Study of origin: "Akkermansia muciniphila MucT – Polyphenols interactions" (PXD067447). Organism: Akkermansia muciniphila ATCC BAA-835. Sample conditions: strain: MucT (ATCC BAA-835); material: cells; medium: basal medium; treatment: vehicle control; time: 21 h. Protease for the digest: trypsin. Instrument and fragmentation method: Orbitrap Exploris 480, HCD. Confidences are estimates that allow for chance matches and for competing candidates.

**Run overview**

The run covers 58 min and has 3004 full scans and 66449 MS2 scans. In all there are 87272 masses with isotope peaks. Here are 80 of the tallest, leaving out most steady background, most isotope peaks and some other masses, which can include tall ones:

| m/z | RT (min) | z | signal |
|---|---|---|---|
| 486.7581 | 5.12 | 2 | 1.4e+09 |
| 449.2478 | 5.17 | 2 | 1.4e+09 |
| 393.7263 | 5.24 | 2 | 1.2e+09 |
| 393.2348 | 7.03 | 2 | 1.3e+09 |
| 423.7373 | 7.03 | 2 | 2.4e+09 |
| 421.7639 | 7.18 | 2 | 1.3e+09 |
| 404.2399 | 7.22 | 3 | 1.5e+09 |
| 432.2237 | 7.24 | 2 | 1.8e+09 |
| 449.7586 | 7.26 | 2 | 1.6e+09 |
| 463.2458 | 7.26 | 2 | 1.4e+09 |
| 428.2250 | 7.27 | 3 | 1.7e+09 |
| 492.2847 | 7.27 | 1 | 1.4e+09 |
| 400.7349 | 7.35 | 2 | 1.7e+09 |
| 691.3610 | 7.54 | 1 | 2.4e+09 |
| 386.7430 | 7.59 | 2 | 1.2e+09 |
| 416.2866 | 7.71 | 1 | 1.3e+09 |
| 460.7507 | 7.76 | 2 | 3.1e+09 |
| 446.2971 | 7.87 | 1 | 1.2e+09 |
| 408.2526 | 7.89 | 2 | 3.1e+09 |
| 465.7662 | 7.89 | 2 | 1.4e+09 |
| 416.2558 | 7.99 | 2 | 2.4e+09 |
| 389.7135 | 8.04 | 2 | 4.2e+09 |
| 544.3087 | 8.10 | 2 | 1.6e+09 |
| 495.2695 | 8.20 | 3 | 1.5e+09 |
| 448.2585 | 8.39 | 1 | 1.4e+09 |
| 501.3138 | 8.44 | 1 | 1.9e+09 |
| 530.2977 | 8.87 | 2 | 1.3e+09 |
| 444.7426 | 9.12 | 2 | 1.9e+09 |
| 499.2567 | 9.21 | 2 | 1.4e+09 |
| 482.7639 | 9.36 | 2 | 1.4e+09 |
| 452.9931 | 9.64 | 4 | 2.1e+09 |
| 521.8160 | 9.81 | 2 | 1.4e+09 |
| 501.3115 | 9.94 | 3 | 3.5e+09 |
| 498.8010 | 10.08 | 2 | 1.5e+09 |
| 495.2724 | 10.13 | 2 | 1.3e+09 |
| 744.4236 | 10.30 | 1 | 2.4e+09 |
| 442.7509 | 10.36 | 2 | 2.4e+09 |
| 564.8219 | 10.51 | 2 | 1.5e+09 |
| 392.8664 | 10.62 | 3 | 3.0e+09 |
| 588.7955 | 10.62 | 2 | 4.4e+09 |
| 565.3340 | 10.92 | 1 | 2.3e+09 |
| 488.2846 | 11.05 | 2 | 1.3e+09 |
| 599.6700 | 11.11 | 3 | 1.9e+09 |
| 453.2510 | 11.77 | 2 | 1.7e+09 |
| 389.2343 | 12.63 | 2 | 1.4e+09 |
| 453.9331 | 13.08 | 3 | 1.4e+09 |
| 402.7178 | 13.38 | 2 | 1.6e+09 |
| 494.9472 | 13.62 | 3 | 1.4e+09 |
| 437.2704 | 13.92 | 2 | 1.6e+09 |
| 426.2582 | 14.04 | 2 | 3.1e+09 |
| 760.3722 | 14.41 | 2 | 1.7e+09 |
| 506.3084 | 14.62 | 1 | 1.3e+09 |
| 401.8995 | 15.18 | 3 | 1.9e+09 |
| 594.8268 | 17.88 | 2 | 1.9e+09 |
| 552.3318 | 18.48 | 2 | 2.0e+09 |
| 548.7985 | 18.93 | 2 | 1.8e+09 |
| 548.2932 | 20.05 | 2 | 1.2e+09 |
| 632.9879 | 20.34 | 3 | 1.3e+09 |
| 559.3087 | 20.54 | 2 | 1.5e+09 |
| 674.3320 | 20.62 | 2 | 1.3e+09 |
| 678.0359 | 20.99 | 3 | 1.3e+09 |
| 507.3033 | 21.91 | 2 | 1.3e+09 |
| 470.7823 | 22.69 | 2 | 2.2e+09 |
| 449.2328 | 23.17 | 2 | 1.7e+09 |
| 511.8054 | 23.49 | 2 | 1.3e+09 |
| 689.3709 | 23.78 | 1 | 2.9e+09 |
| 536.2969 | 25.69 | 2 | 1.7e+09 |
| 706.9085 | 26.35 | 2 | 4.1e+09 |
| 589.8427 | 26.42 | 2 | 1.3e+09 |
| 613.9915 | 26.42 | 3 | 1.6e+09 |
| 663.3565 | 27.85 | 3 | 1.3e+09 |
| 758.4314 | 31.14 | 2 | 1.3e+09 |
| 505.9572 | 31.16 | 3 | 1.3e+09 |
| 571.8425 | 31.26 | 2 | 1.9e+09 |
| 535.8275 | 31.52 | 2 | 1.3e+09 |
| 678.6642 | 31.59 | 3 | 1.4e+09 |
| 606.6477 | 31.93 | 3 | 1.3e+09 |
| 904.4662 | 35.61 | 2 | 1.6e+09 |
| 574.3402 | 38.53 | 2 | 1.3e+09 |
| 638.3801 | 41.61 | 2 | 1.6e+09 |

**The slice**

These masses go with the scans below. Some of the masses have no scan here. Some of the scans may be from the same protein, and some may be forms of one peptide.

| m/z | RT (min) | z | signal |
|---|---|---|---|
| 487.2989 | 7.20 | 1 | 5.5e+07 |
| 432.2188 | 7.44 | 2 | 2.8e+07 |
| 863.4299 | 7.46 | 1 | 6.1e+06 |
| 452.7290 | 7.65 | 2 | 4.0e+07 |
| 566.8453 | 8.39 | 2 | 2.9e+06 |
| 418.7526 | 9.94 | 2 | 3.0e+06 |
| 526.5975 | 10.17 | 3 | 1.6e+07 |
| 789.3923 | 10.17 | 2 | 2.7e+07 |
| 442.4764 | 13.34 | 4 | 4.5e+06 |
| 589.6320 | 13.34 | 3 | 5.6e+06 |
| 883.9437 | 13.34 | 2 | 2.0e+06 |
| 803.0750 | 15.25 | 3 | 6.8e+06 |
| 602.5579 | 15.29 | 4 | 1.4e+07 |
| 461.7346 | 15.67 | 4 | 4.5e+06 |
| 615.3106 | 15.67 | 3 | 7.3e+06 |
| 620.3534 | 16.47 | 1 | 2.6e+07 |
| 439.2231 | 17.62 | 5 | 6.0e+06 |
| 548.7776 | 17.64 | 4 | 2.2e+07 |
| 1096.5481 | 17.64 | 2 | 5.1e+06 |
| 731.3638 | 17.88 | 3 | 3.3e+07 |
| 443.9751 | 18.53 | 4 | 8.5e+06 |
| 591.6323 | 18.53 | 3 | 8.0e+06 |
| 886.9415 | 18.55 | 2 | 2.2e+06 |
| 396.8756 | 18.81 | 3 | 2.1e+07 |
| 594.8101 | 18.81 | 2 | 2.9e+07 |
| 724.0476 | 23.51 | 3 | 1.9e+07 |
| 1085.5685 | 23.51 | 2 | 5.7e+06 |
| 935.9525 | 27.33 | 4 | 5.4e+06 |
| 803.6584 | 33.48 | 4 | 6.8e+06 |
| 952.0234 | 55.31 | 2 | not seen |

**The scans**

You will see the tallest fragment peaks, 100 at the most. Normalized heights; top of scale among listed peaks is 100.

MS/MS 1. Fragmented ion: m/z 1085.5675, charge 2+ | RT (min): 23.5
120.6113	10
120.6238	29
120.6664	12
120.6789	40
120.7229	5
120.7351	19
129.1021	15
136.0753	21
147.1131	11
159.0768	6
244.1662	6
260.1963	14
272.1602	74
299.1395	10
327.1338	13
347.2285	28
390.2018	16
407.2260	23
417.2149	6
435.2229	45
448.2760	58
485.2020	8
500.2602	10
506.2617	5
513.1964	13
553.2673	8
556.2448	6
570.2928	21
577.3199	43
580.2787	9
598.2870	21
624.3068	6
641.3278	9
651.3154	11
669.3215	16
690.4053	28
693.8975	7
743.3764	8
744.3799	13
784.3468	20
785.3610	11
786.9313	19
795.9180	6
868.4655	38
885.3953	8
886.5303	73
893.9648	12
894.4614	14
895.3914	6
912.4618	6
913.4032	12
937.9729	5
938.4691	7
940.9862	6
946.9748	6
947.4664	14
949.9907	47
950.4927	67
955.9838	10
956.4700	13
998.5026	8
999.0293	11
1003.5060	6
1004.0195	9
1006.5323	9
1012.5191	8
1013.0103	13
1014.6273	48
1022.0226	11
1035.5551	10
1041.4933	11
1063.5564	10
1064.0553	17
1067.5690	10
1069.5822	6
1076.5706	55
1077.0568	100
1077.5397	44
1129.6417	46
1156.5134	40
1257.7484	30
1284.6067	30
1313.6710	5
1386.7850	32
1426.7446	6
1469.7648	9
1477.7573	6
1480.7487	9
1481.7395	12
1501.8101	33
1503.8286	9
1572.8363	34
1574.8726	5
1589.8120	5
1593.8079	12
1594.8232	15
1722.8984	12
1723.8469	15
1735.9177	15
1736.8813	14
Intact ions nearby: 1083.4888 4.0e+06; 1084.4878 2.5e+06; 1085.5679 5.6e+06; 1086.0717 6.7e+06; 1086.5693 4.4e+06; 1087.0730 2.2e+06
Matches:
1. TGIYYADEKDKPVIETSLK, probability 0.99
Protein: Multifunctional fusion protein (msrB, B2UQK3)
Fragment matches: y1-H2O 129.1021, Imm-Y 136.0753, y1 147.1131, b2 159.0768, a3 244.1662, y2 260.1963, b3 272.1602, internal-YY-CO 299.1395, internal-YY 327.1338, y3 347.2285, a4 407.2260, b4-H2O 417.2149, b4 435.2229, y4 448.2760, internal-YYAD 513.1964, a5 570.2928, y5 577.3199, b5-H2O 580.2787, b5 598.2870, a6 641.3278, b6-H2O 651.3154, b6 669.3215, y6 690.4053, y12^2+ 693.8975, b7 784.3468, y14^2+ 786.9313, y15^2+ 868.4655, a8 885.3953, y8 886.5303, b8-H2O 895.3914, b16^2+ 912.4618, b8 913.4032, y16-H2O^2+ 940.9862, b17-H2O^2+ 946.9748, b17-NH3^2+ 947.4664, y16^2+ 949.9907, y16^2+ isotope 950.4927, b17^2+ 955.9838, b18-H2O^2+ 1003.5060, b18-NH3^2+ 1004.0195, y17^2+ 1006.5323, b18^2+ 1012.5191, y9 1014.6273, b9 1041.4933, precursor-H2O^2+ 1076.5706, precursor-NH3^2+ 1077.0568, y10 1129.6417, b10 1156.5134, y11 1257.7484, b11 1284.6067, y12 1386.7850, b13 1480.7487, b13 isotope 1481.7395, y13 1501.8101, y14 1572.8363, b14 1593.8079, b14 isotope 1594.8232, y15 1735.9177

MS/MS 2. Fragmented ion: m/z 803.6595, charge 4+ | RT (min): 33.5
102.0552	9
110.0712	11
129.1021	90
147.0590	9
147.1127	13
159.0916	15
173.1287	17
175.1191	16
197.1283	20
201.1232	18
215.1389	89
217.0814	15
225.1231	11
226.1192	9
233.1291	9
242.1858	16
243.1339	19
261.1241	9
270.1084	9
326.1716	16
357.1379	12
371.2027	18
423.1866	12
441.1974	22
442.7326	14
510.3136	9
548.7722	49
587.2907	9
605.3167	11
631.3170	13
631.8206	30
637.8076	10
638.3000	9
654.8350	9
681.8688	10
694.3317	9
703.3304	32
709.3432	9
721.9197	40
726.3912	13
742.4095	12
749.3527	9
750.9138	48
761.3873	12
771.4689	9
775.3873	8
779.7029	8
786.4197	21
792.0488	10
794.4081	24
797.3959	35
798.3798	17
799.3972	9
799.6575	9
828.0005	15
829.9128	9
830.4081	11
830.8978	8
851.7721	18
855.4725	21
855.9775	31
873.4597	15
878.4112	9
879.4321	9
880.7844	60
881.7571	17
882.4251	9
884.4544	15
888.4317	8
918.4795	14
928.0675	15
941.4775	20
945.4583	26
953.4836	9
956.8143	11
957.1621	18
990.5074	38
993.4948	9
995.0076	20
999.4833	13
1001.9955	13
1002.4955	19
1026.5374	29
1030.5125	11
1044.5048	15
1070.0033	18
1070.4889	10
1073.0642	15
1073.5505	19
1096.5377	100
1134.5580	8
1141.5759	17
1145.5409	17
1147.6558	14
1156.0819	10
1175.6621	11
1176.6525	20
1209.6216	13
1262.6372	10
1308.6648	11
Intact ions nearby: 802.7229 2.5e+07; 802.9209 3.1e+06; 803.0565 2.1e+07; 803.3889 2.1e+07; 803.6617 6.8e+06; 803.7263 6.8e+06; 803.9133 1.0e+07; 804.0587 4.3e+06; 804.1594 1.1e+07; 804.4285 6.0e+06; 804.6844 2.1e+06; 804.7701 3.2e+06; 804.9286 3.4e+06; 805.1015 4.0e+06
Matches: unassigned

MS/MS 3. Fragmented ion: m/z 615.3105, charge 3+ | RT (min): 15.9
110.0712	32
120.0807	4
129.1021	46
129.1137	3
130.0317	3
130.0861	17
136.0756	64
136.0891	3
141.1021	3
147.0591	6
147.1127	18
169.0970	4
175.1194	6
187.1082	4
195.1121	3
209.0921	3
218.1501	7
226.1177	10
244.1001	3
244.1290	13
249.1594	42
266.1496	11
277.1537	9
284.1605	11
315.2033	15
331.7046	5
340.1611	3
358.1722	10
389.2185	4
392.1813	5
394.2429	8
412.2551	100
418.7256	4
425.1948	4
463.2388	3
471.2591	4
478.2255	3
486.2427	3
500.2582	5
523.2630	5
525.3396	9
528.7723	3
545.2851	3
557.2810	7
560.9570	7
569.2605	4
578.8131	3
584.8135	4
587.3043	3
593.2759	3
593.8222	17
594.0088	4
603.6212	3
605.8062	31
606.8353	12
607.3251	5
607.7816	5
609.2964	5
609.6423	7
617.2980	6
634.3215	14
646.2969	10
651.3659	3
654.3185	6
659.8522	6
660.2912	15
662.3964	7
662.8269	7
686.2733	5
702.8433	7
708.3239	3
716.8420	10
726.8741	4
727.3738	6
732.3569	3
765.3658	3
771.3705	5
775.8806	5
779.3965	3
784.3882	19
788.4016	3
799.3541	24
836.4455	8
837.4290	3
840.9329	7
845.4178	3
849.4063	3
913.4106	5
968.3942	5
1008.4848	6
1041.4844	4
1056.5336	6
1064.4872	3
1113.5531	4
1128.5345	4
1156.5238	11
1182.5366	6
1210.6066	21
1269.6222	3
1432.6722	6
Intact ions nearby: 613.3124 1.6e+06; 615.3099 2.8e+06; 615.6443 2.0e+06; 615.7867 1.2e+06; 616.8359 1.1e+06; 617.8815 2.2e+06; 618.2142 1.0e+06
Matches:
1. YLDKNPGGYC(pam)HIPPAK, probability 0.90
Protein: Multifunctional fusion protein (msrB, B2UQK3)
Fragment matches: Imm-H 110.0712, y1-H2O 129.1021, y1-NH3 130.0861, Imm-Y 136.0756, internal-PA-CO 141.1021, y1 147.1127, internal-PA 169.0970, internal-PP 195.1121, y2 218.1501, internal-DK 244.1290, a2 249.1594, internal-PPA 266.1496, b2 277.1537, y3 315.2033, y6^2+ 331.7046, internal-DKN 358.1722, b3 392.1813, y4-H2O 394.2429, y4 412.2551, y7^2+ 418.7256, internal-C(pam)HI 425.1948, internal-LDKN 471.2591, y8^2+ 500.2582, y14^3+ 523.2630, y5 525.3396, y9^2+ 528.7723, y10^2+ 557.2810, y15^3+ 560.9570, y11^2+ 605.8062, precursor-NH3^3+ 609.6423, b5-NH3 617.2980, b5 634.3215, y12-NH3^2+ 654.3185, b11^2+ 660.2912, y6 662.3964, y12^2+ 662.8269, internal-PGGYC(pam)H 686.2733, b12-NH3^2+ 708.3239, b12^2+ 716.8420, y13^2+ 726.8741, y13^2+ isotope 727.3738, b13^2+ 765.3658, b7-NH3 771.3705, y14-NH3^2+ 775.8806, y14^2+ 784.3882, b7 788.4016, y7 836.4455, y15^2+ 840.9329, b8 845.4178, b15^2+ 849.4063, b9 1008.4848, y9 1056.5336, y10 1113.5531, b10 1182.5366, y11 1210.6066, b12 1432.6722

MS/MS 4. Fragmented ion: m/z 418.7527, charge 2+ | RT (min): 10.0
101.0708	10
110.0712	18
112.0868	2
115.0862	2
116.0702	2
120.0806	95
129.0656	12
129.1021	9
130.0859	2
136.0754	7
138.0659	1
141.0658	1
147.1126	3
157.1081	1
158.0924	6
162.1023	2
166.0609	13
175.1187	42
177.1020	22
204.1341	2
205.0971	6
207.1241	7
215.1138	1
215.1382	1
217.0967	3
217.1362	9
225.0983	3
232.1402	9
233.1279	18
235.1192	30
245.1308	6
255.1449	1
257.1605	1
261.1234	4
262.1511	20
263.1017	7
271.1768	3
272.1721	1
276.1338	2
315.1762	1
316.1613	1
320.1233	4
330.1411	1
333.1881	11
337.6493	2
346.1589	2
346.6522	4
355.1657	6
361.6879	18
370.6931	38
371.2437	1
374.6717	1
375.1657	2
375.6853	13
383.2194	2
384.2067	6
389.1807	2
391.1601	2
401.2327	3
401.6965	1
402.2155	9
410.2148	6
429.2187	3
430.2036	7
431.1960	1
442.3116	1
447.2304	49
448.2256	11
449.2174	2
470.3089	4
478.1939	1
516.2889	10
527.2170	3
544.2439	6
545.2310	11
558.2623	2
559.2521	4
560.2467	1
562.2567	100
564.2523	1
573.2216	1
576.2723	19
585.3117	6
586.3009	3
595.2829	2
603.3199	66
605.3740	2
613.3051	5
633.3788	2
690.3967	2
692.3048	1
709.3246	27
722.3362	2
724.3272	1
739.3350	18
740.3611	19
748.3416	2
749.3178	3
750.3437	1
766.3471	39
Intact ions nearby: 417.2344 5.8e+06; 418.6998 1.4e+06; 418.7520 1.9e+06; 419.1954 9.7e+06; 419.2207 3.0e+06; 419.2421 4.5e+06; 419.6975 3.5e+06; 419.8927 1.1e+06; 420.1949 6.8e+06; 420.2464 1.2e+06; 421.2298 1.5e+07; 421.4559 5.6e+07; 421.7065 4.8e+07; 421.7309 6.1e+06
Matches: unidentified
Seems to contain ions of: AGFDNTGR (2+), giving b2 129.0656, y1 175.1187, y2 232.1402, b3 276.1338, y3 333.1881, b4 391.1601, y4 447.2304, y5 562.2567, y6 709.3246, y7 766.3471

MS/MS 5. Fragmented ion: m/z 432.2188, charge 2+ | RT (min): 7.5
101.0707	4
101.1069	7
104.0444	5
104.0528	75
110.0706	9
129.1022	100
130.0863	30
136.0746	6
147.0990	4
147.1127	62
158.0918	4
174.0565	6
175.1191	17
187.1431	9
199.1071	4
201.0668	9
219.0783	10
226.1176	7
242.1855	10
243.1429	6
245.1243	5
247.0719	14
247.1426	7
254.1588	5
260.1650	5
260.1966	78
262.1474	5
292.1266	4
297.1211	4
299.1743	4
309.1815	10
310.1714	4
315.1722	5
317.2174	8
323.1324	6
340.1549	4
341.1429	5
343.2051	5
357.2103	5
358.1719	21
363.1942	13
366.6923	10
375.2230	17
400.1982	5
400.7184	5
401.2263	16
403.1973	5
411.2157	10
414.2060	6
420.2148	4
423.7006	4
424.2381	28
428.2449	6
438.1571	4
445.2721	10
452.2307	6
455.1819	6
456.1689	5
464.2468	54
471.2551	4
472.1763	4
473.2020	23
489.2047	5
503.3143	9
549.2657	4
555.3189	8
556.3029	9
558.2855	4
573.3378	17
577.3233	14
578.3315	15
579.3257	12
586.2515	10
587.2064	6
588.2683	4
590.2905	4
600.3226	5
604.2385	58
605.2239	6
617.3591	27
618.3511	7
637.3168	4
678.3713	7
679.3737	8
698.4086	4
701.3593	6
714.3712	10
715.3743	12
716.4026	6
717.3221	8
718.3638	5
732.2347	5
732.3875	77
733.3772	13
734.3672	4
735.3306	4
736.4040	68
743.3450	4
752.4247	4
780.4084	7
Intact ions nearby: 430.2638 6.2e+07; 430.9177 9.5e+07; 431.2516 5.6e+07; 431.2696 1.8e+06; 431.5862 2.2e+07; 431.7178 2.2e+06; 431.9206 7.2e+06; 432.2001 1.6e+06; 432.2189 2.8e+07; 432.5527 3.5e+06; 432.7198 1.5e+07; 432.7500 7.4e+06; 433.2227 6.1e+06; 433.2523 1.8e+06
Matches:
1. MDNKDLK, probability 0.99
Protein: Multifunctional fusion protein (msrB, B2UQK3)
Fragment matches: Imm-K 101.1069, Imm-M 104.0528, y1-H2O 129.1022, y1-NH3 130.0863, y1 147.1127, a2 219.0783, y2-H2O 242.1855, b2 247.0719, y2 260.1966, y5^2+ 309.1815, y3-H2O 357.2103, internal-DNK 358.1719, y6^2+ 366.6923, y3 375.2230, precursor-NH3^2+ 423.7006, internal-NKDL 471.2551, b4 489.2047, y4 503.3143, b5-NH3 587.2064, b5 604.2385, y5 617.3591, y6-H2O 714.3712, b6 717.3221, y6 732.3875

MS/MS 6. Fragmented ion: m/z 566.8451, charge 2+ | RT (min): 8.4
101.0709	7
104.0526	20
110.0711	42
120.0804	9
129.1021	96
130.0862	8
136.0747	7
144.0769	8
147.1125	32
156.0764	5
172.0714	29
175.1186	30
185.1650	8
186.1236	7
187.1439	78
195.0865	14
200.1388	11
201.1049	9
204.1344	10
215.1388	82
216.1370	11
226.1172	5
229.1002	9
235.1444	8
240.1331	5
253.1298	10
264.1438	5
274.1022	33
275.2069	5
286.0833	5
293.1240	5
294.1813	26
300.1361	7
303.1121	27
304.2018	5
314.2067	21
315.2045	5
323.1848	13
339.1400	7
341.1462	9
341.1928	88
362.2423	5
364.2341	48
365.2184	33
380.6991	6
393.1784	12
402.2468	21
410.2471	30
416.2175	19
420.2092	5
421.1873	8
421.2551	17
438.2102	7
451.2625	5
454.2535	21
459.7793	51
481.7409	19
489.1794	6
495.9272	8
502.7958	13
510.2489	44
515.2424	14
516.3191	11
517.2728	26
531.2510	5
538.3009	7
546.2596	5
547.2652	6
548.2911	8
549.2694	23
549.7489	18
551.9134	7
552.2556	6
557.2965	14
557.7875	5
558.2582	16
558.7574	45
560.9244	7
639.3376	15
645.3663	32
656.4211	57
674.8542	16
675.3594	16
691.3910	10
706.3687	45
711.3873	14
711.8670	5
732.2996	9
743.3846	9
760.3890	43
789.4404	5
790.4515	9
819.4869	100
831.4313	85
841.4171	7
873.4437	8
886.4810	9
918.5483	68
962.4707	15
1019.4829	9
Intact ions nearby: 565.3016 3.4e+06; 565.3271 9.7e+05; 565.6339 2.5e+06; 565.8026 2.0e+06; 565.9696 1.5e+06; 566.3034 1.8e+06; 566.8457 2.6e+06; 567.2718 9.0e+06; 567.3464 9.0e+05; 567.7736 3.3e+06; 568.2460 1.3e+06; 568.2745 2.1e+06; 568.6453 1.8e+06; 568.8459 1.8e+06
Matches:
1. TLVYGKRPAK, probability 0.99
Protein: Putative lipoprotein (Amuc_2001, B2UP41)
Fragment matches: y1-H2O 129.1021, y1-NH3 130.0862, Imm-Y 136.0747, y1 147.1125, a2 187.1439, y2-H2O 200.1388, b2 215.1388, b3 314.2067, y3 315.2045, b6-NH3^2+ 323.1848, y7^2+ 410.2471, y8-NH3^2+ 451.2625, y8^2+ 459.7793, y9^2+ 516.3191, b6-NH3 645.3663, y6 656.4211, y7 819.4869, y8 918.5483
Probably mixed in: NGMADKDINR (2+), giving b2 172.0714, y1 175.1186, b3 303.1121, y3 402.2468, b5 489.1794, y4 517.2728, b7 732.2996, y6 760.3890, y7 831.4313, y8 962.4707

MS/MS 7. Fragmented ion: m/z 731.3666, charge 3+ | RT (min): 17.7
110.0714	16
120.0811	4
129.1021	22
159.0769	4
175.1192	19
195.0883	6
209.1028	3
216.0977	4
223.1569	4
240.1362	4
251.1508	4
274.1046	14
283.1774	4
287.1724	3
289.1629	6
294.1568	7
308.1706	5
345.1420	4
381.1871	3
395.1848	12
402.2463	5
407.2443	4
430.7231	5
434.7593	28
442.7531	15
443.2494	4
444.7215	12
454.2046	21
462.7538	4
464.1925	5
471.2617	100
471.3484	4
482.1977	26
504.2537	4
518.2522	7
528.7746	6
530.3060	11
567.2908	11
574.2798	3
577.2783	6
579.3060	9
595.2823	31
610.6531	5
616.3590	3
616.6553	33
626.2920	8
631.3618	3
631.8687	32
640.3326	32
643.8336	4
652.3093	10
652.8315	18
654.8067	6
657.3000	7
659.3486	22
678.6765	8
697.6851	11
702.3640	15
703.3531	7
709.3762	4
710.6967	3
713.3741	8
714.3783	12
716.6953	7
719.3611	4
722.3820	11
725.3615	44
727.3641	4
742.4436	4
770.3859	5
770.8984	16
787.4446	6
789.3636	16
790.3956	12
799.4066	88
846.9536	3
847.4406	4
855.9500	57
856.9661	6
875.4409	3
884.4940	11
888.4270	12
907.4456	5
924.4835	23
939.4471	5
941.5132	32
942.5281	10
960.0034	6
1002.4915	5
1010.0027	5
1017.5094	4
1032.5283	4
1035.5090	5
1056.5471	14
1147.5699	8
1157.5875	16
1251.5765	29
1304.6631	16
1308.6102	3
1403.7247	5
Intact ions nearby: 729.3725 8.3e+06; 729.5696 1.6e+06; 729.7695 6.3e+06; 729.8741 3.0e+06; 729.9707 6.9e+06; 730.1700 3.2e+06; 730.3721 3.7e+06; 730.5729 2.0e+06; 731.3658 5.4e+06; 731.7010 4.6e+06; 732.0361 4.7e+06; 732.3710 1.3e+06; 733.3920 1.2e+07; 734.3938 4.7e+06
Matches:
1. TGDAHLGHVFTDGPKEQGGLR, probability 0.99
Protein: Multifunctional fusion protein (msrB, B2UQK3)
Fragment matches: Imm-H 110.0714, Imm-F 120.0811, b2 159.0769, y1 175.1192, internal-GH 195.0883, internal-AH 209.1028, internal-HL-CO 223.1569, internal-HL 251.1508, b3 274.1046, internal-GPK 283.1774, internal-GHV 294.1568, internal-HLG 308.1706, b4 345.1420, b8^2+ 395.1848, y4 402.2463, y8^2+ 442.7531, b9^2+ 444.7215, a5 454.2046, y9-NH3^2+ 462.7538, b5-H2O 464.1925, y9^2+ 471.2617, b5 482.1977, b10^2+ 518.2522, y10^2+ 528.7746, y5 530.3060, a6 567.2908, b6-H2O 577.2783, y11^2+ 579.3060, b6 595.2823, b12^2+ 626.2920, y18^3+ 640.3326, y12-H2O^2+ 643.8336, b7 652.3093, y12^2+ 652.8315, b13^2+ 654.8067, y6 659.3486, y19^3+ 678.6765, y20^3+ 697.6851, y13^2+ 702.3640, precursor-H2O^3+ 725.3615, y14^2+ 770.8984, y7 787.4446, b8 789.3636, y15-H2O^2+ 790.3956, y15^2+ 799.4066, y16-H2O^2+ 846.9536, y16-NH3^2+ 847.4406, y16^2+ 855.9500, y8 884.4940, b9 888.4270, y17^2+ 924.4835, y9 941.5132, y18^2+ 960.0034, y19^2+ 1017.5094, b10 1035.5090, y10 1056.5471, y11 1157.5875, b12 1251.5765, y12 1304.6631, b13 1308.6102, y13 1403.7247

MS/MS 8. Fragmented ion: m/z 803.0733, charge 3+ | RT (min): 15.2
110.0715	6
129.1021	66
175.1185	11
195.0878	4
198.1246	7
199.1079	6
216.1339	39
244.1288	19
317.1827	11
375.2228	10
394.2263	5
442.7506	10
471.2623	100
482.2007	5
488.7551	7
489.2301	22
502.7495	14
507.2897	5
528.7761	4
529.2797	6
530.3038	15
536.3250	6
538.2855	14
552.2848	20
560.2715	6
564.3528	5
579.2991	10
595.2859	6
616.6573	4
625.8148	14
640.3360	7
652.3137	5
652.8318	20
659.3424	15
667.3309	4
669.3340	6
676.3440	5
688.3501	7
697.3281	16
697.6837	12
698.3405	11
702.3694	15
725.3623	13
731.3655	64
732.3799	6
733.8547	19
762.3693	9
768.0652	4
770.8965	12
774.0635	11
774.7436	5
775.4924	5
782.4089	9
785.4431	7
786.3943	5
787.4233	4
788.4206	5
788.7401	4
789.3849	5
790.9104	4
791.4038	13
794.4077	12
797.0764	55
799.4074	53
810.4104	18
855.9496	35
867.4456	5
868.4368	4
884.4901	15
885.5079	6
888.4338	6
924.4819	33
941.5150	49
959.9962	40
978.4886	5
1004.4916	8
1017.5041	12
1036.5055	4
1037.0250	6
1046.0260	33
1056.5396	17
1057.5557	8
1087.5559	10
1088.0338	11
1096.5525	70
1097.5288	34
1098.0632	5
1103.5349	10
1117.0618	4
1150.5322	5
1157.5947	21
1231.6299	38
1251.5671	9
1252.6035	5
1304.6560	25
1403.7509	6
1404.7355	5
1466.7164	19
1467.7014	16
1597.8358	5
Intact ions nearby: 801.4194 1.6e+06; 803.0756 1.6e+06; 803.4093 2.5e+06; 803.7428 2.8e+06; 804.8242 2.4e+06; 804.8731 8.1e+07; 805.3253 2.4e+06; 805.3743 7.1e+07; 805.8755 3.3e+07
Compared with scan 7, this peptide measures about 215.12 Da heavier. The peaks in common include scan 7's y13^2+, y14^2+, y15^2+, y16^2+, y17^2+, y18^2+, y19^2+ and y20^3+. Shifted by that mass: scan 7's b3 to 489.2301 (b5 here), b4 to 560.2715 (b6 here), b5 to 697.3281 (b7 here), b6 to 810.4104 (b8 here), b7 to 867.4456 (b9 here).
Matches:
1. SKTGDAHLGHVFTDGPKEQGGLR, probability 0.99
Protein: Multifunctional fusion protein (msrB, B2UQK3)
Fragment matches: Imm-H 110.0715, y1 175.1185, internal-GH 195.0878, b2-H2O 198.1246, b2-NH3 199.1079, b2 216.1339, b3 317.1827, y7^2+ 394.2263, y8^2+ 442.7506, y9^2+ 471.2623, b5 489.2301, b10^2+ 502.7495, y10^2+ 528.7761, y5 530.3038, b11^2+ 552.2848, b6 560.2715, y11^2+ 579.2991, b12^2+ 625.8148, y12^2+ 652.8318, y6 659.3424, b13-H2O^2+ 667.3309, a7 669.3340, b13^2+ 676.3440, b7 697.3281, y20^3+ 697.6837, y13^2+ 702.3694, y21^3+ 731.3655, b14^2+ 733.8547, b15^2+ 762.3693, y14^2+ 770.8965, y22^3+ 774.0635, precursor-H2O^3+ 797.0764, y15^2+ 799.4074, b8 810.4104, y16^2+ 855.9496, b9 867.4456, y8 884.4901, y17^2+ 924.4819, y9 941.5150, y18^2+ 959.9962, b10 1004.4916, y19^2+ 1017.5041, y20-H2O^2+ 1037.0250, y20^2+ 1046.0260, y10 1056.5396, y21-H2O^2+ 1087.5559, y21-NH3^2+ 1088.0338, y21^2+ 1096.5525, b22^2+ 1117.0618, y11 1157.5947, y12 1304.6560, b14 1466.7164

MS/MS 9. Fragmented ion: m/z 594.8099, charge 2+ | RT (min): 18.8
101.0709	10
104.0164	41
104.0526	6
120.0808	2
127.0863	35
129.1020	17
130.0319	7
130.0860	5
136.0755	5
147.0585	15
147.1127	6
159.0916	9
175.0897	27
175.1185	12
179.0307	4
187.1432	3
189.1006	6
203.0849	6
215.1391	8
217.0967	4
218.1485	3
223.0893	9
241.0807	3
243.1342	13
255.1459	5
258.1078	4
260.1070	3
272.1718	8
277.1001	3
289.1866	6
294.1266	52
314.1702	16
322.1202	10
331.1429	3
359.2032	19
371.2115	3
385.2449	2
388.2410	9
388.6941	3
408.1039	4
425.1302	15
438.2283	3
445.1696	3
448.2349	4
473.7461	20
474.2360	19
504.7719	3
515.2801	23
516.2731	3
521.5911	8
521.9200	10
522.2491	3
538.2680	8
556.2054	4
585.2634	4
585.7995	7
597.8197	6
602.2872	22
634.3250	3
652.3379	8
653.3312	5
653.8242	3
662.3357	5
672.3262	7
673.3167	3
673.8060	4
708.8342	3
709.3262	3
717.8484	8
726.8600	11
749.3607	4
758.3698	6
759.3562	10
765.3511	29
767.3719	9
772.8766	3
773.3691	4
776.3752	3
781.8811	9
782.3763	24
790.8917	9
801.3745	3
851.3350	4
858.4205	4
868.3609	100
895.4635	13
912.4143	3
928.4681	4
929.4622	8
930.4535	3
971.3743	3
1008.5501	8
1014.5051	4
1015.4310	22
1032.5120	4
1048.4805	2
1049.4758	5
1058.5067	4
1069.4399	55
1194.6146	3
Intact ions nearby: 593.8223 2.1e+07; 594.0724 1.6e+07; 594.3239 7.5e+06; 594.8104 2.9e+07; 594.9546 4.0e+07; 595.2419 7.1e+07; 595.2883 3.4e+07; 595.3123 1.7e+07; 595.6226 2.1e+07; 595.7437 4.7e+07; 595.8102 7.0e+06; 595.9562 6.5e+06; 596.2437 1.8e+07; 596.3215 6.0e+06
Matches:
1. IEAVSWDGRR, probability 0.99
Protein: Putative lipoprotein (Amuc_2001, B2UP41)
Fragment matches: Imm-W 159.0916, y1 175.1185, a2 215.1391, b2 243.1342, b3 314.1702, y3-NH3 371.2115, y3 388.2410, y6^2+ 388.6941, y7^2+ 438.2283, y8^2+ 473.7461, y9^2+ 538.2680, precursor-H2O^2+ 585.7995, y5-NH3 672.3262, y6-H2O 758.3698, y6-NH3 759.3562, y6 776.3752, b7 801.3745, y7-NH3 858.4205, y8-H2O 928.4681, y8-NH3 929.4622, b9 1014.5051, y9-NH3 1058.5067
Probably mixed in: AMQEEWLKDHPEAAK (3+), giving y1 147.1127, b2 203.0849, y2 218.1485, y3 289.1866, b3 331.1429, y5 515.2801, y6 652.3379, y7 767.3719, y8 895.4635, y9 1008.5501

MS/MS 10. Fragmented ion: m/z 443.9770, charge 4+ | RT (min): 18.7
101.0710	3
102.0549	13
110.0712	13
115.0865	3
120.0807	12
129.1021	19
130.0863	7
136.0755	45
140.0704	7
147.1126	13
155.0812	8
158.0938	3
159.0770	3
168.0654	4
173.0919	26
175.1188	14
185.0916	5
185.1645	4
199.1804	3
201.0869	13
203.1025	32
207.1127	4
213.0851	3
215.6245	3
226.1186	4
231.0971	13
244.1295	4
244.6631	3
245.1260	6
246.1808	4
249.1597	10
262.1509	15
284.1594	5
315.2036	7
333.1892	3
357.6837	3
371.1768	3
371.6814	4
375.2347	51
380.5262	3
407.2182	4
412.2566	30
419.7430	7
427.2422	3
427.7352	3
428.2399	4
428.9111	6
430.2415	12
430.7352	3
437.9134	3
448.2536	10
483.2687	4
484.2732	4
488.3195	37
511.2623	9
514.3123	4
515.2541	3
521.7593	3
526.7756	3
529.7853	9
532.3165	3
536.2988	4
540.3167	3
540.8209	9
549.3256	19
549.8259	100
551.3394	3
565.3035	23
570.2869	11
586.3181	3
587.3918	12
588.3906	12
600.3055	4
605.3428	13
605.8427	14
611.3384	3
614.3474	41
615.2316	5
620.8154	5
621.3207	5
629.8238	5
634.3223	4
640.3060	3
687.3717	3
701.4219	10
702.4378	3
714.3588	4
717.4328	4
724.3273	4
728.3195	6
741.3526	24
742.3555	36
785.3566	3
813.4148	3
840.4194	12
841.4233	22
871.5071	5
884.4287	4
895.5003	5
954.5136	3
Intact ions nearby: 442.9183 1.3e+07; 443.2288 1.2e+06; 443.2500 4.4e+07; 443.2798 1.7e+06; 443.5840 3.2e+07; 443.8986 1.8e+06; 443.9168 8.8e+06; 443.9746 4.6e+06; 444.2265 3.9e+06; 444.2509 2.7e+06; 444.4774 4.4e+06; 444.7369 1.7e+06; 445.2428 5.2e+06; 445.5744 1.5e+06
Compared with scan 3, this peptide measures about 71.03 Da lighter. The peaks in common include that scan's b5, y1, y3 and y4. Shifted by that mass, divided by the ion's charge: that scan's y10^2+ to 521.7593, y11^2+ to 570.2869.
Matches:
1. YLDKNPGGYCHIPPAK, probability 0.90
Protein: Multifunctional fusion protein (msrB, B2UQK3)
Fragment matches: Imm-H 110.0712, y1-H2O 129.1021, y1-NH3 130.0863, Imm-Y 136.0755, y1 147.1126, a2 249.1597, y3 315.2036, y11^3+ 380.5262, y4 412.2566, y10^2+ 521.7593, y11^2+ 570.2869, b5 634.3223
Probably mixed in: TEARGPEVILSR (3+), giving y1 175.1188, b2 231.0971, y2 262.1509, y3 375.2347, y4 488.3195, b5 515.2541, y5 587.3918, b7 741.3526, b8 840.4194

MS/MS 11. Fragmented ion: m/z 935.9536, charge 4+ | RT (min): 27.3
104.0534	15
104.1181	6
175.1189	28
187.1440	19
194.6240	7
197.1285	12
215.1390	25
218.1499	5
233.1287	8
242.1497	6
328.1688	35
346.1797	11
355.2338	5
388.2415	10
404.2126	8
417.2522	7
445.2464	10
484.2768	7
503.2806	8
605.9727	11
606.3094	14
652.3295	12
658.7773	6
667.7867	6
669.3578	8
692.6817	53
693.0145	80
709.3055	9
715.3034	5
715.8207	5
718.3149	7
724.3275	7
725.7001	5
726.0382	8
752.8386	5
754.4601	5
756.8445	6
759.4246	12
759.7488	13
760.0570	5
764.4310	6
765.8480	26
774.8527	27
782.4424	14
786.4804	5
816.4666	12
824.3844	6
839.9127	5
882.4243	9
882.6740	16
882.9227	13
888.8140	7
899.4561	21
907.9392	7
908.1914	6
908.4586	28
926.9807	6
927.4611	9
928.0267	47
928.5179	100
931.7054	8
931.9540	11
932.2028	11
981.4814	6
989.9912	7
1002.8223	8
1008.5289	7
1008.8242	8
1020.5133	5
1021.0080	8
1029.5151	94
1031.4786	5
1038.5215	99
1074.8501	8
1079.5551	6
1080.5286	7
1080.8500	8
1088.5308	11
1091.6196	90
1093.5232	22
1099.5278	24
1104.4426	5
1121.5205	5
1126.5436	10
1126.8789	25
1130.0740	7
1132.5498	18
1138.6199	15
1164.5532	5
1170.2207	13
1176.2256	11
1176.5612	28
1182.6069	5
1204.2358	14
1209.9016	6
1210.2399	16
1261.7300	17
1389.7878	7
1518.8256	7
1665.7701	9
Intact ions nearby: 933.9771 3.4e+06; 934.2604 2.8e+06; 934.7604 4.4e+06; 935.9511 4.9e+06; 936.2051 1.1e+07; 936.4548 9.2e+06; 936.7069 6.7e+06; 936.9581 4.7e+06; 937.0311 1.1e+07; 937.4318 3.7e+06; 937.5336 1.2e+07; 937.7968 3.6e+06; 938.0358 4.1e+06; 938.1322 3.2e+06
Matches:
1. ITMVGTDSRDNSSTTVPYPEGSTRIEAVSWDGRR, probability 0.90
Protein: Putative lipoprotein (Amuc_2001, B2UP41)
Fragment matches: Imm-M 104.0534, y1 175.1189, a2 187.1440, y3^2+ 194.6240, b2-H2O 197.1285, b2 215.1390, b3-H2O 328.1688, b3 346.1797, y3 388.2415, a4 417.2522, b4 445.2464, y16^3+ 605.9727, y16^3+ isotope 606.3094, y18^3+ 692.6817, y18^3+ isotope 693.0145, b14-H2O^2+ 724.3275, y19^3+ 725.7001, y19^3+ isotope 726.0382, b15-H2O^2+ 774.8527, b16-H2O^2+ 824.3844, y32^4+ 882.4243, y32^4+ isotope 882.6740, y32^4+ 2nd isotope 882.9227, y16-H2O^2+ 899.4561, y16^2+ 908.4586, y25^3+ 927.4611, precursor-NH3^4+ 931.7054, precursor-NH3^4+ isotope 931.9540, precursor-NH3^4+ 2nd isotope 932.2028, y17-NH3^2+ 981.4814, y17^2+ 989.9912, y18-H2O^2+ 1029.5151, y18^2+ 1038.5215, y19-NH3^2+ 1079.5551, y29^3+ 1080.5286, y30^3+ 1099.5278, y20-NH3^2+ 1130.0740, y31^3+ 1132.5498, y32^3+ 1176.2256, y32^3+ isotope 1176.5612, y33^3+ 1209.9016, y33^3+ isotope 1210.2399, b16 1665.7701

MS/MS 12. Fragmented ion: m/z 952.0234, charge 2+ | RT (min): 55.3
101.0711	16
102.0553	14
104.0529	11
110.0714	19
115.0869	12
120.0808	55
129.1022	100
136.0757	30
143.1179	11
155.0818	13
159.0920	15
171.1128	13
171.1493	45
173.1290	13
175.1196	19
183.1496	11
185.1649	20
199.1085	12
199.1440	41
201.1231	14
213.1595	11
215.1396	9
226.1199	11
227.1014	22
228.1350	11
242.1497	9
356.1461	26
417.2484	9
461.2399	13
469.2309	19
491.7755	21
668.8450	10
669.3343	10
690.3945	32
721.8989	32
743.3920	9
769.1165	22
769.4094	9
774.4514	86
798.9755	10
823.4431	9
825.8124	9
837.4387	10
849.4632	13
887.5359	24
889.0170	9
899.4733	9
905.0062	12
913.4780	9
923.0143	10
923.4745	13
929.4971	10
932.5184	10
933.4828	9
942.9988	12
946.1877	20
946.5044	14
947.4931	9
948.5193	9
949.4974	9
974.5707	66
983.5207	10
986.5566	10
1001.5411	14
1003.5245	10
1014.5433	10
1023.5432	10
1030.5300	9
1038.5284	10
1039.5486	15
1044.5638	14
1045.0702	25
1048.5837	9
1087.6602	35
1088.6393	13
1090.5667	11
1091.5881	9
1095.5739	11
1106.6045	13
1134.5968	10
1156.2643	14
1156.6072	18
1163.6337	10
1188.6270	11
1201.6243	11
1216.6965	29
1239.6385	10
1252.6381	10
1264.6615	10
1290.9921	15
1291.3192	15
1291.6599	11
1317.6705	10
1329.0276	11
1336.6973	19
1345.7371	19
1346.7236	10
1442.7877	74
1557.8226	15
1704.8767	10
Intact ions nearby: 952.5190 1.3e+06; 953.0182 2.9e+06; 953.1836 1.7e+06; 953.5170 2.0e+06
Matches:
1. VVFDPEELSLPFLLER, probability 0.90
Protein: Multifunctional fusion protein (msrB, B2UQK3)
Fragment matches: Imm-E 102.0553, Imm-F 120.0808, a2 171.1493, y1 175.1196, b2 199.1440, internal-PEE 356.1461, y3 417.2484, b4 461.2399, internal-PEEL 469.2309, y12^2+ 721.8989, y6 774.4514, y7 887.5359, precursor-H2O^2+ 942.9988, y8 974.5707, y9 1087.6602, y10 1216.6965, y11 1345.7371, y12 1442.7877, y13 1557.8226, y14 1704.8767

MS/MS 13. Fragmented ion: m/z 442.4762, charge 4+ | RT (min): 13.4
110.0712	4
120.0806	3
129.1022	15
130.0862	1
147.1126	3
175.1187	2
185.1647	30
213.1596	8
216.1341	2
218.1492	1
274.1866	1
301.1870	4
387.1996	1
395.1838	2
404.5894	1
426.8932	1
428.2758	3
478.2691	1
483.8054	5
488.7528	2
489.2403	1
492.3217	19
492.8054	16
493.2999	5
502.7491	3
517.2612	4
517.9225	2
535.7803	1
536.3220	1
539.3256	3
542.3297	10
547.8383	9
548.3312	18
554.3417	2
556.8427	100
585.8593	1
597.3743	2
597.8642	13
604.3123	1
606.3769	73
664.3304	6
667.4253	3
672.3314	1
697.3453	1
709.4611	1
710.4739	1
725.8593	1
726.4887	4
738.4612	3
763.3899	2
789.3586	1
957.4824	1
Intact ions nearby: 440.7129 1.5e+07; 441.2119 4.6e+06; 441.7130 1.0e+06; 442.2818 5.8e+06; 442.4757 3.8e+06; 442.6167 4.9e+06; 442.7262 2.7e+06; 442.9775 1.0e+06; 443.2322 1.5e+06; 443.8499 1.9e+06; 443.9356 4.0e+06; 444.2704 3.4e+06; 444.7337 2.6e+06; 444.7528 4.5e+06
Against scan 8, the neutral mass is about 640.32 Da lighter. Recurring here: scan 8's b2 and b10^2+. Shifted by that mass, divided by the ion's charge: that scan's y9 to 301.1870 (y3 here), y11 to 517.2612 (y5 here), y12 to 664.3304 (y6 here), y16^2+ to 535.7803 (y10^2+ here), y17^2+ to 604.3123 (y11^2+ here).
Matches:
1. SKTGDAHLGHVFTDGPK, probability 0.90
Protein: Multifunctional fusion protein (msrB, B2UQK3)
Fragment matches: Imm-H 110.0712, Imm-F 120.0806, y1-H2O 129.1022, y1-NH3 130.0862, y1 147.1126, b2 216.1341, y3 301.1870, y12^3+ 426.8932, b10^2+ 502.7491, y5 517.2612, y15^3+ 517.9225, y10^2+ 535.7803, y11^2+ 604.3123, y6 664.3304, y13^2+ 697.3453, y14^2+ 725.8593, y9 957.4824

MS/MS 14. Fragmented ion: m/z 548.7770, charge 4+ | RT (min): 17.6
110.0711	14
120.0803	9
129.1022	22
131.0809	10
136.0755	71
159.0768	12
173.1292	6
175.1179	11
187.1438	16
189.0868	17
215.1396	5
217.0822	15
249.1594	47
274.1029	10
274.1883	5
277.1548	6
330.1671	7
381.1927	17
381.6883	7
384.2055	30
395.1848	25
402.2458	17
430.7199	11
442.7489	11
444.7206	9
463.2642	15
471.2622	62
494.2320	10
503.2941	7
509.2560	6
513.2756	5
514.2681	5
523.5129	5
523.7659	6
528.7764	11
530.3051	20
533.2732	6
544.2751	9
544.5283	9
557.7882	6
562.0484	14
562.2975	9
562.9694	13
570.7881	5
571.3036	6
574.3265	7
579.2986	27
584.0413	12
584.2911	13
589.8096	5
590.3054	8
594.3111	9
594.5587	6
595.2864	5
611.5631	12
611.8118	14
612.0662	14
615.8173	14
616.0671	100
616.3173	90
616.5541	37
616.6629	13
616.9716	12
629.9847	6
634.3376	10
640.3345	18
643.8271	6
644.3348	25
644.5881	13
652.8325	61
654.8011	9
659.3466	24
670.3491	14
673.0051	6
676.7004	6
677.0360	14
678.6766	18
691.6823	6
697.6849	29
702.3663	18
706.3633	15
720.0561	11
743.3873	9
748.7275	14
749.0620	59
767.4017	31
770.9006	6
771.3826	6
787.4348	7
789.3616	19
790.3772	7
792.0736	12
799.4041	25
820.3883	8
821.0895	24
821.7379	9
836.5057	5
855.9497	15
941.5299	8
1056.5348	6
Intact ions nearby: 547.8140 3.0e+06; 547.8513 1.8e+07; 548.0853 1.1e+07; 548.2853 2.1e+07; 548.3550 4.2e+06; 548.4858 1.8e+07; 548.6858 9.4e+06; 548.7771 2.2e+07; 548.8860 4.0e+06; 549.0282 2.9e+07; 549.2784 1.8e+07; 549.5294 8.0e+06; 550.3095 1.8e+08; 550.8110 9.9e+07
The same neutral mass as scan 7, in a different charge state and at about the same time. The peaks in common include that scan's y12^2+, y13^2+, y14^2+, y15^2+, y16^2+, y18^3+, y19^3+ and y20^3+.
Matches:
1. TGDAHLGHVFTDGPKEQGGLR, probability 0.99
Protein: Multifunctional fusion protein (msrB, B2UQK3)
Fragment matches: Imm-H 110.0711, Imm-F 120.0803, a2 131.0809, b2 159.0768, y1 175.1179, b3 274.1029, internal-HVF 384.2055, b8^2+ 395.1848, y4 402.2458, y8^2+ 442.7489, b9^2+ 444.7206, y9^2+ 471.2622, b10-H2O^2+ 509.2560, y5-NH3 513.2756, y14^3+ 514.2681, y20^4+ 523.5129, y20^4+ isotope 523.7659, y10^2+ 528.7764, y5 530.3051, y15^3+ 533.2732, precursor-H2O^4+ 544.2751, precursor-H2O^4+ isotope 544.5283, y11-NH3^2+ 570.7881, y11^2+ 579.2986, b6 595.2864, y17^3+ 616.6629, y18^3+ 640.3345, y12-H2O^2+ 643.8271, y12^2+ 652.8325, b13^2+ 654.8011, y6 659.3466, y19^3+ 678.6766, y20^3+ 697.6849, y13^2+ 702.3663, y14^2+ 770.9006, y7 787.4348, b8 789.3616, y15^2+ 799.4041, y16^2+ 855.9497, y10 1056.5348

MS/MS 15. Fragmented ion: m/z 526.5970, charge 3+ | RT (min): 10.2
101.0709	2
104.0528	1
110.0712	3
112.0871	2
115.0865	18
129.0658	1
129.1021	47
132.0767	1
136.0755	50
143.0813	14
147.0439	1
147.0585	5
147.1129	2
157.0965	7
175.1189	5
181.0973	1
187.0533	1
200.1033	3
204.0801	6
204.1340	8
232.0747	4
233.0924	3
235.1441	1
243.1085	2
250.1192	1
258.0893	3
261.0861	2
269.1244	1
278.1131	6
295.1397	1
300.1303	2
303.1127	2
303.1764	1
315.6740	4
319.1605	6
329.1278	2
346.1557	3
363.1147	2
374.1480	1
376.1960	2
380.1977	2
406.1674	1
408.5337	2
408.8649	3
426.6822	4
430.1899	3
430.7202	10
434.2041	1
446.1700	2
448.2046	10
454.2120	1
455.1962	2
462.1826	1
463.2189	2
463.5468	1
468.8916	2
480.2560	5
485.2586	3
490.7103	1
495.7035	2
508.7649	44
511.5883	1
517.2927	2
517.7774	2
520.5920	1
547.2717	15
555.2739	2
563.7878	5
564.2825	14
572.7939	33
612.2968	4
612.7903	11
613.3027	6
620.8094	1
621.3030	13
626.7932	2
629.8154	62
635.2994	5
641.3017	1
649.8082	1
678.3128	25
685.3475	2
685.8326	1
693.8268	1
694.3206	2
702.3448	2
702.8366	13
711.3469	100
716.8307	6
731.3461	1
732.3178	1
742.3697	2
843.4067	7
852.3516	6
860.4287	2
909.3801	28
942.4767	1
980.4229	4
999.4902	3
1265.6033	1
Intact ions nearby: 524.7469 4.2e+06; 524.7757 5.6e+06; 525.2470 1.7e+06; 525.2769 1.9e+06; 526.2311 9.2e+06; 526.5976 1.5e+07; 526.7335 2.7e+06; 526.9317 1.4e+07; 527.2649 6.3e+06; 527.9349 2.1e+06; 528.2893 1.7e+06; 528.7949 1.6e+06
Matches:
1. GVYNQGVTEQGNRR, probability 0.99
Protein: Putative lipoprotein (Amuc_2001, B2UP41)
Fragment matches: Imm-Q 101.0709, Imm-R-NH3 112.0871, a2 129.1021, Imm-Y 136.0755, b2 157.0965, y1 175.1189, internal-NQ 243.1085, internal-YN-CO 250.1192, internal-YN 278.1131, internal-NQG 300.1303, y5^2+ 315.6740, y6^2+ 380.1977, y7^2+ 430.7202, b4 434.2041, y8^2+ 480.2560, y4-NH3 485.2586, y9^2+ 508.7649, precursor-H2O^3+ 520.5920, y10-H2O^2+ 563.7878, y10-NH3^2+ 564.2825, y10^2+ 572.7939, y11-H2O^2+ 620.8094, y11-NH3^2+ 621.3030, y11^2+ 629.8154, b13-NH3^2+ 693.8268, b13^2+ 702.3448, y12-NH3^2+ 702.8366, y12^2+ 711.3469, y6-NH3 742.3697, y7-NH3 843.4067, y7 860.4287, y8-NH3 942.4767, y9-NH3 999.4902

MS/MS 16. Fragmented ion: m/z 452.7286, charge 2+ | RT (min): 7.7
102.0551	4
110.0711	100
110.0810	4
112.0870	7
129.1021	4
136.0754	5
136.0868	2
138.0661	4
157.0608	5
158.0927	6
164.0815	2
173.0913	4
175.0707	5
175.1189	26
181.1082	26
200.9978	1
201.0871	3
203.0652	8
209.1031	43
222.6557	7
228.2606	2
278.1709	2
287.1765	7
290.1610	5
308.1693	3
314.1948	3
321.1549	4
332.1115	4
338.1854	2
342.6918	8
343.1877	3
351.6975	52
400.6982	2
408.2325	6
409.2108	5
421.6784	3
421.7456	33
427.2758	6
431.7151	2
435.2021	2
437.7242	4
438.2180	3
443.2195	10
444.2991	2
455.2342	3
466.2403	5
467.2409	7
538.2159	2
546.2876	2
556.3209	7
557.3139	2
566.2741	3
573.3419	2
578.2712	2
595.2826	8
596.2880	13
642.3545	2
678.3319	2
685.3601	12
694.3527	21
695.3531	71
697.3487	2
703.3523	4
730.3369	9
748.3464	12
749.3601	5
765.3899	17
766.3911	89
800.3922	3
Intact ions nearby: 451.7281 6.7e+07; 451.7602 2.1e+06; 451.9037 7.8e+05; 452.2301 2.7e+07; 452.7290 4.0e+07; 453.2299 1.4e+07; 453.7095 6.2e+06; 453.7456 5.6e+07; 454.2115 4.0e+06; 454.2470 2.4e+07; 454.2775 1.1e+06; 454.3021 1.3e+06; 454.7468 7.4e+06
Matches:
1. SDEELRR, probability 0.99
Protein: Multifunctional fusion protein (msrB, B2UQK3)
Fragment matches: Imm-E 102.0551, Imm-R-NH3 112.0870, y1-NH3 158.0927, a2 175.0707, y1 175.1189, b2 203.0652, y4-H2O^2+ 278.1709, y4^2+ 287.1765, y2-NH3 314.1948, b3 332.1115, y5-H2O^2+ 342.6918, y5-NH3^2+ 343.1877, y5^2+ 351.6975, y6-NH3^2+ 400.6982, y6^2+ 409.2108, y3-NH3 427.2758, y3 444.2991, y4-NH3 556.3209, y4 573.3419, y5-NH3 685.3601, b6 730.3369, y6-NH3 800.3922
Probably mixed in: HAVEQYR (2+), giving b2 209.1031, b3 308.1693, y3 466.2403, y4 595.2826, y5 694.3527, y6 765.3899

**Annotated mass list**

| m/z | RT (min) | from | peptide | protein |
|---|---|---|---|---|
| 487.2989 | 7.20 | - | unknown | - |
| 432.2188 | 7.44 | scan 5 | MDNKDLK | msrB |
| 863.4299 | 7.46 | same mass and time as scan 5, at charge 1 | MDNKDLK | msrB |
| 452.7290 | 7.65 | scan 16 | SDEELRR | msrB |
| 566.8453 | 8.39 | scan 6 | TLVYGKRPAK | Putative lipoprotein (B2UP41) |
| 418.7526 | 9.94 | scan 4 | unknown | - |
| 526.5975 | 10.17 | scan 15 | GVYNQGVTEQGNRR | Putative lipoprotein (B2UP41) |
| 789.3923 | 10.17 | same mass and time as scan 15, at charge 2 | GVYNQGVTEQGNRR | Putative lipoprotein (B2UP41) |
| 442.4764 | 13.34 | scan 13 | SKTGDAHLGHVFTDGPK | msrB |
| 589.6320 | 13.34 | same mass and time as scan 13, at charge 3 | SKTGDAHLGHVFTDGPK | msrB |
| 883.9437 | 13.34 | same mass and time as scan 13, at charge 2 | SKTGDAHLGHVFTDGPK | msrB |
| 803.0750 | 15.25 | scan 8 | SKTGDAHLGHVFTDGPKEQGGLR | msrB |
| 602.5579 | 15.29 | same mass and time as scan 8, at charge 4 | SKTGDAHLGHVFTDGPKEQGGLR | msrB |
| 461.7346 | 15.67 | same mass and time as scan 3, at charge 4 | YLDKNPGGYC(pam)HIPPAK | msrB |
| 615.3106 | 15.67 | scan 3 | YLDKNPGGYC(pam)HIPPAK | msrB |
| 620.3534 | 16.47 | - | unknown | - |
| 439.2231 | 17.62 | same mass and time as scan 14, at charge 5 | TGDAHLGHVFTDGPKEQGGLR | msrB |
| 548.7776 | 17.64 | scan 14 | TGDAHLGHVFTDGPKEQGGLR | msrB |
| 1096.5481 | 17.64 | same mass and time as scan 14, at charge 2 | TGDAHLGHVFTDGPKEQGGLR | msrB |
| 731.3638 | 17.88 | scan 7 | TGDAHLGHVFTDGPKEQGGLR | msrB |
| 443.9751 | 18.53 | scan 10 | YLDKNPGGYCHIPPAK | msrB |
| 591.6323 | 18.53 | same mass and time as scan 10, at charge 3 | YLDKNPGGYCHIPPAK | msrB |
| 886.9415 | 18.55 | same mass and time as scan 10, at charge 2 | YLDKNPGGYCHIPPAK | msrB |
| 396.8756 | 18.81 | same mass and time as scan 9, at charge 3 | IEAVSWDGRR | Putative lipoprotein (B2UP41) |
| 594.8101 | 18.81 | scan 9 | IEAVSWDGRR | Putative lipoprotein (B2UP41) |
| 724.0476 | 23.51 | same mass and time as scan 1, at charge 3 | TGIYYADEKDKPVIETSLK | msrB |
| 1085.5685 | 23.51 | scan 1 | TGIYYADEKDKPVIETSLK | msrB |
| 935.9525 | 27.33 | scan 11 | ITMVGTDSRDNSSTTVPYPEGSTRIEAVSWDGRR | Putative lipoprotein (B2UP41) |
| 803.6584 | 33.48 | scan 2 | unknown | - |
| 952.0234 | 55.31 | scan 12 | VVFDPEELSLPFLLER | msrB |

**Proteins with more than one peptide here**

- Scans 1, 3, 5, 7, 8, 10, 12, 13, 14 and 16: 8 peptides of Multifunctional fusion protein (msrB, B2UQK3). These scans cover residues 44-50, 105-120, 143-161, 191-206, 224-230 and 313-335 of its 375 residues.
- Scans 6, 9, 11 and 15: 4 peptides of Putative lipoprotein (Amuc_2001, B2UP41). These scans cover residues 599-612 and 636-679 of its 679 residues.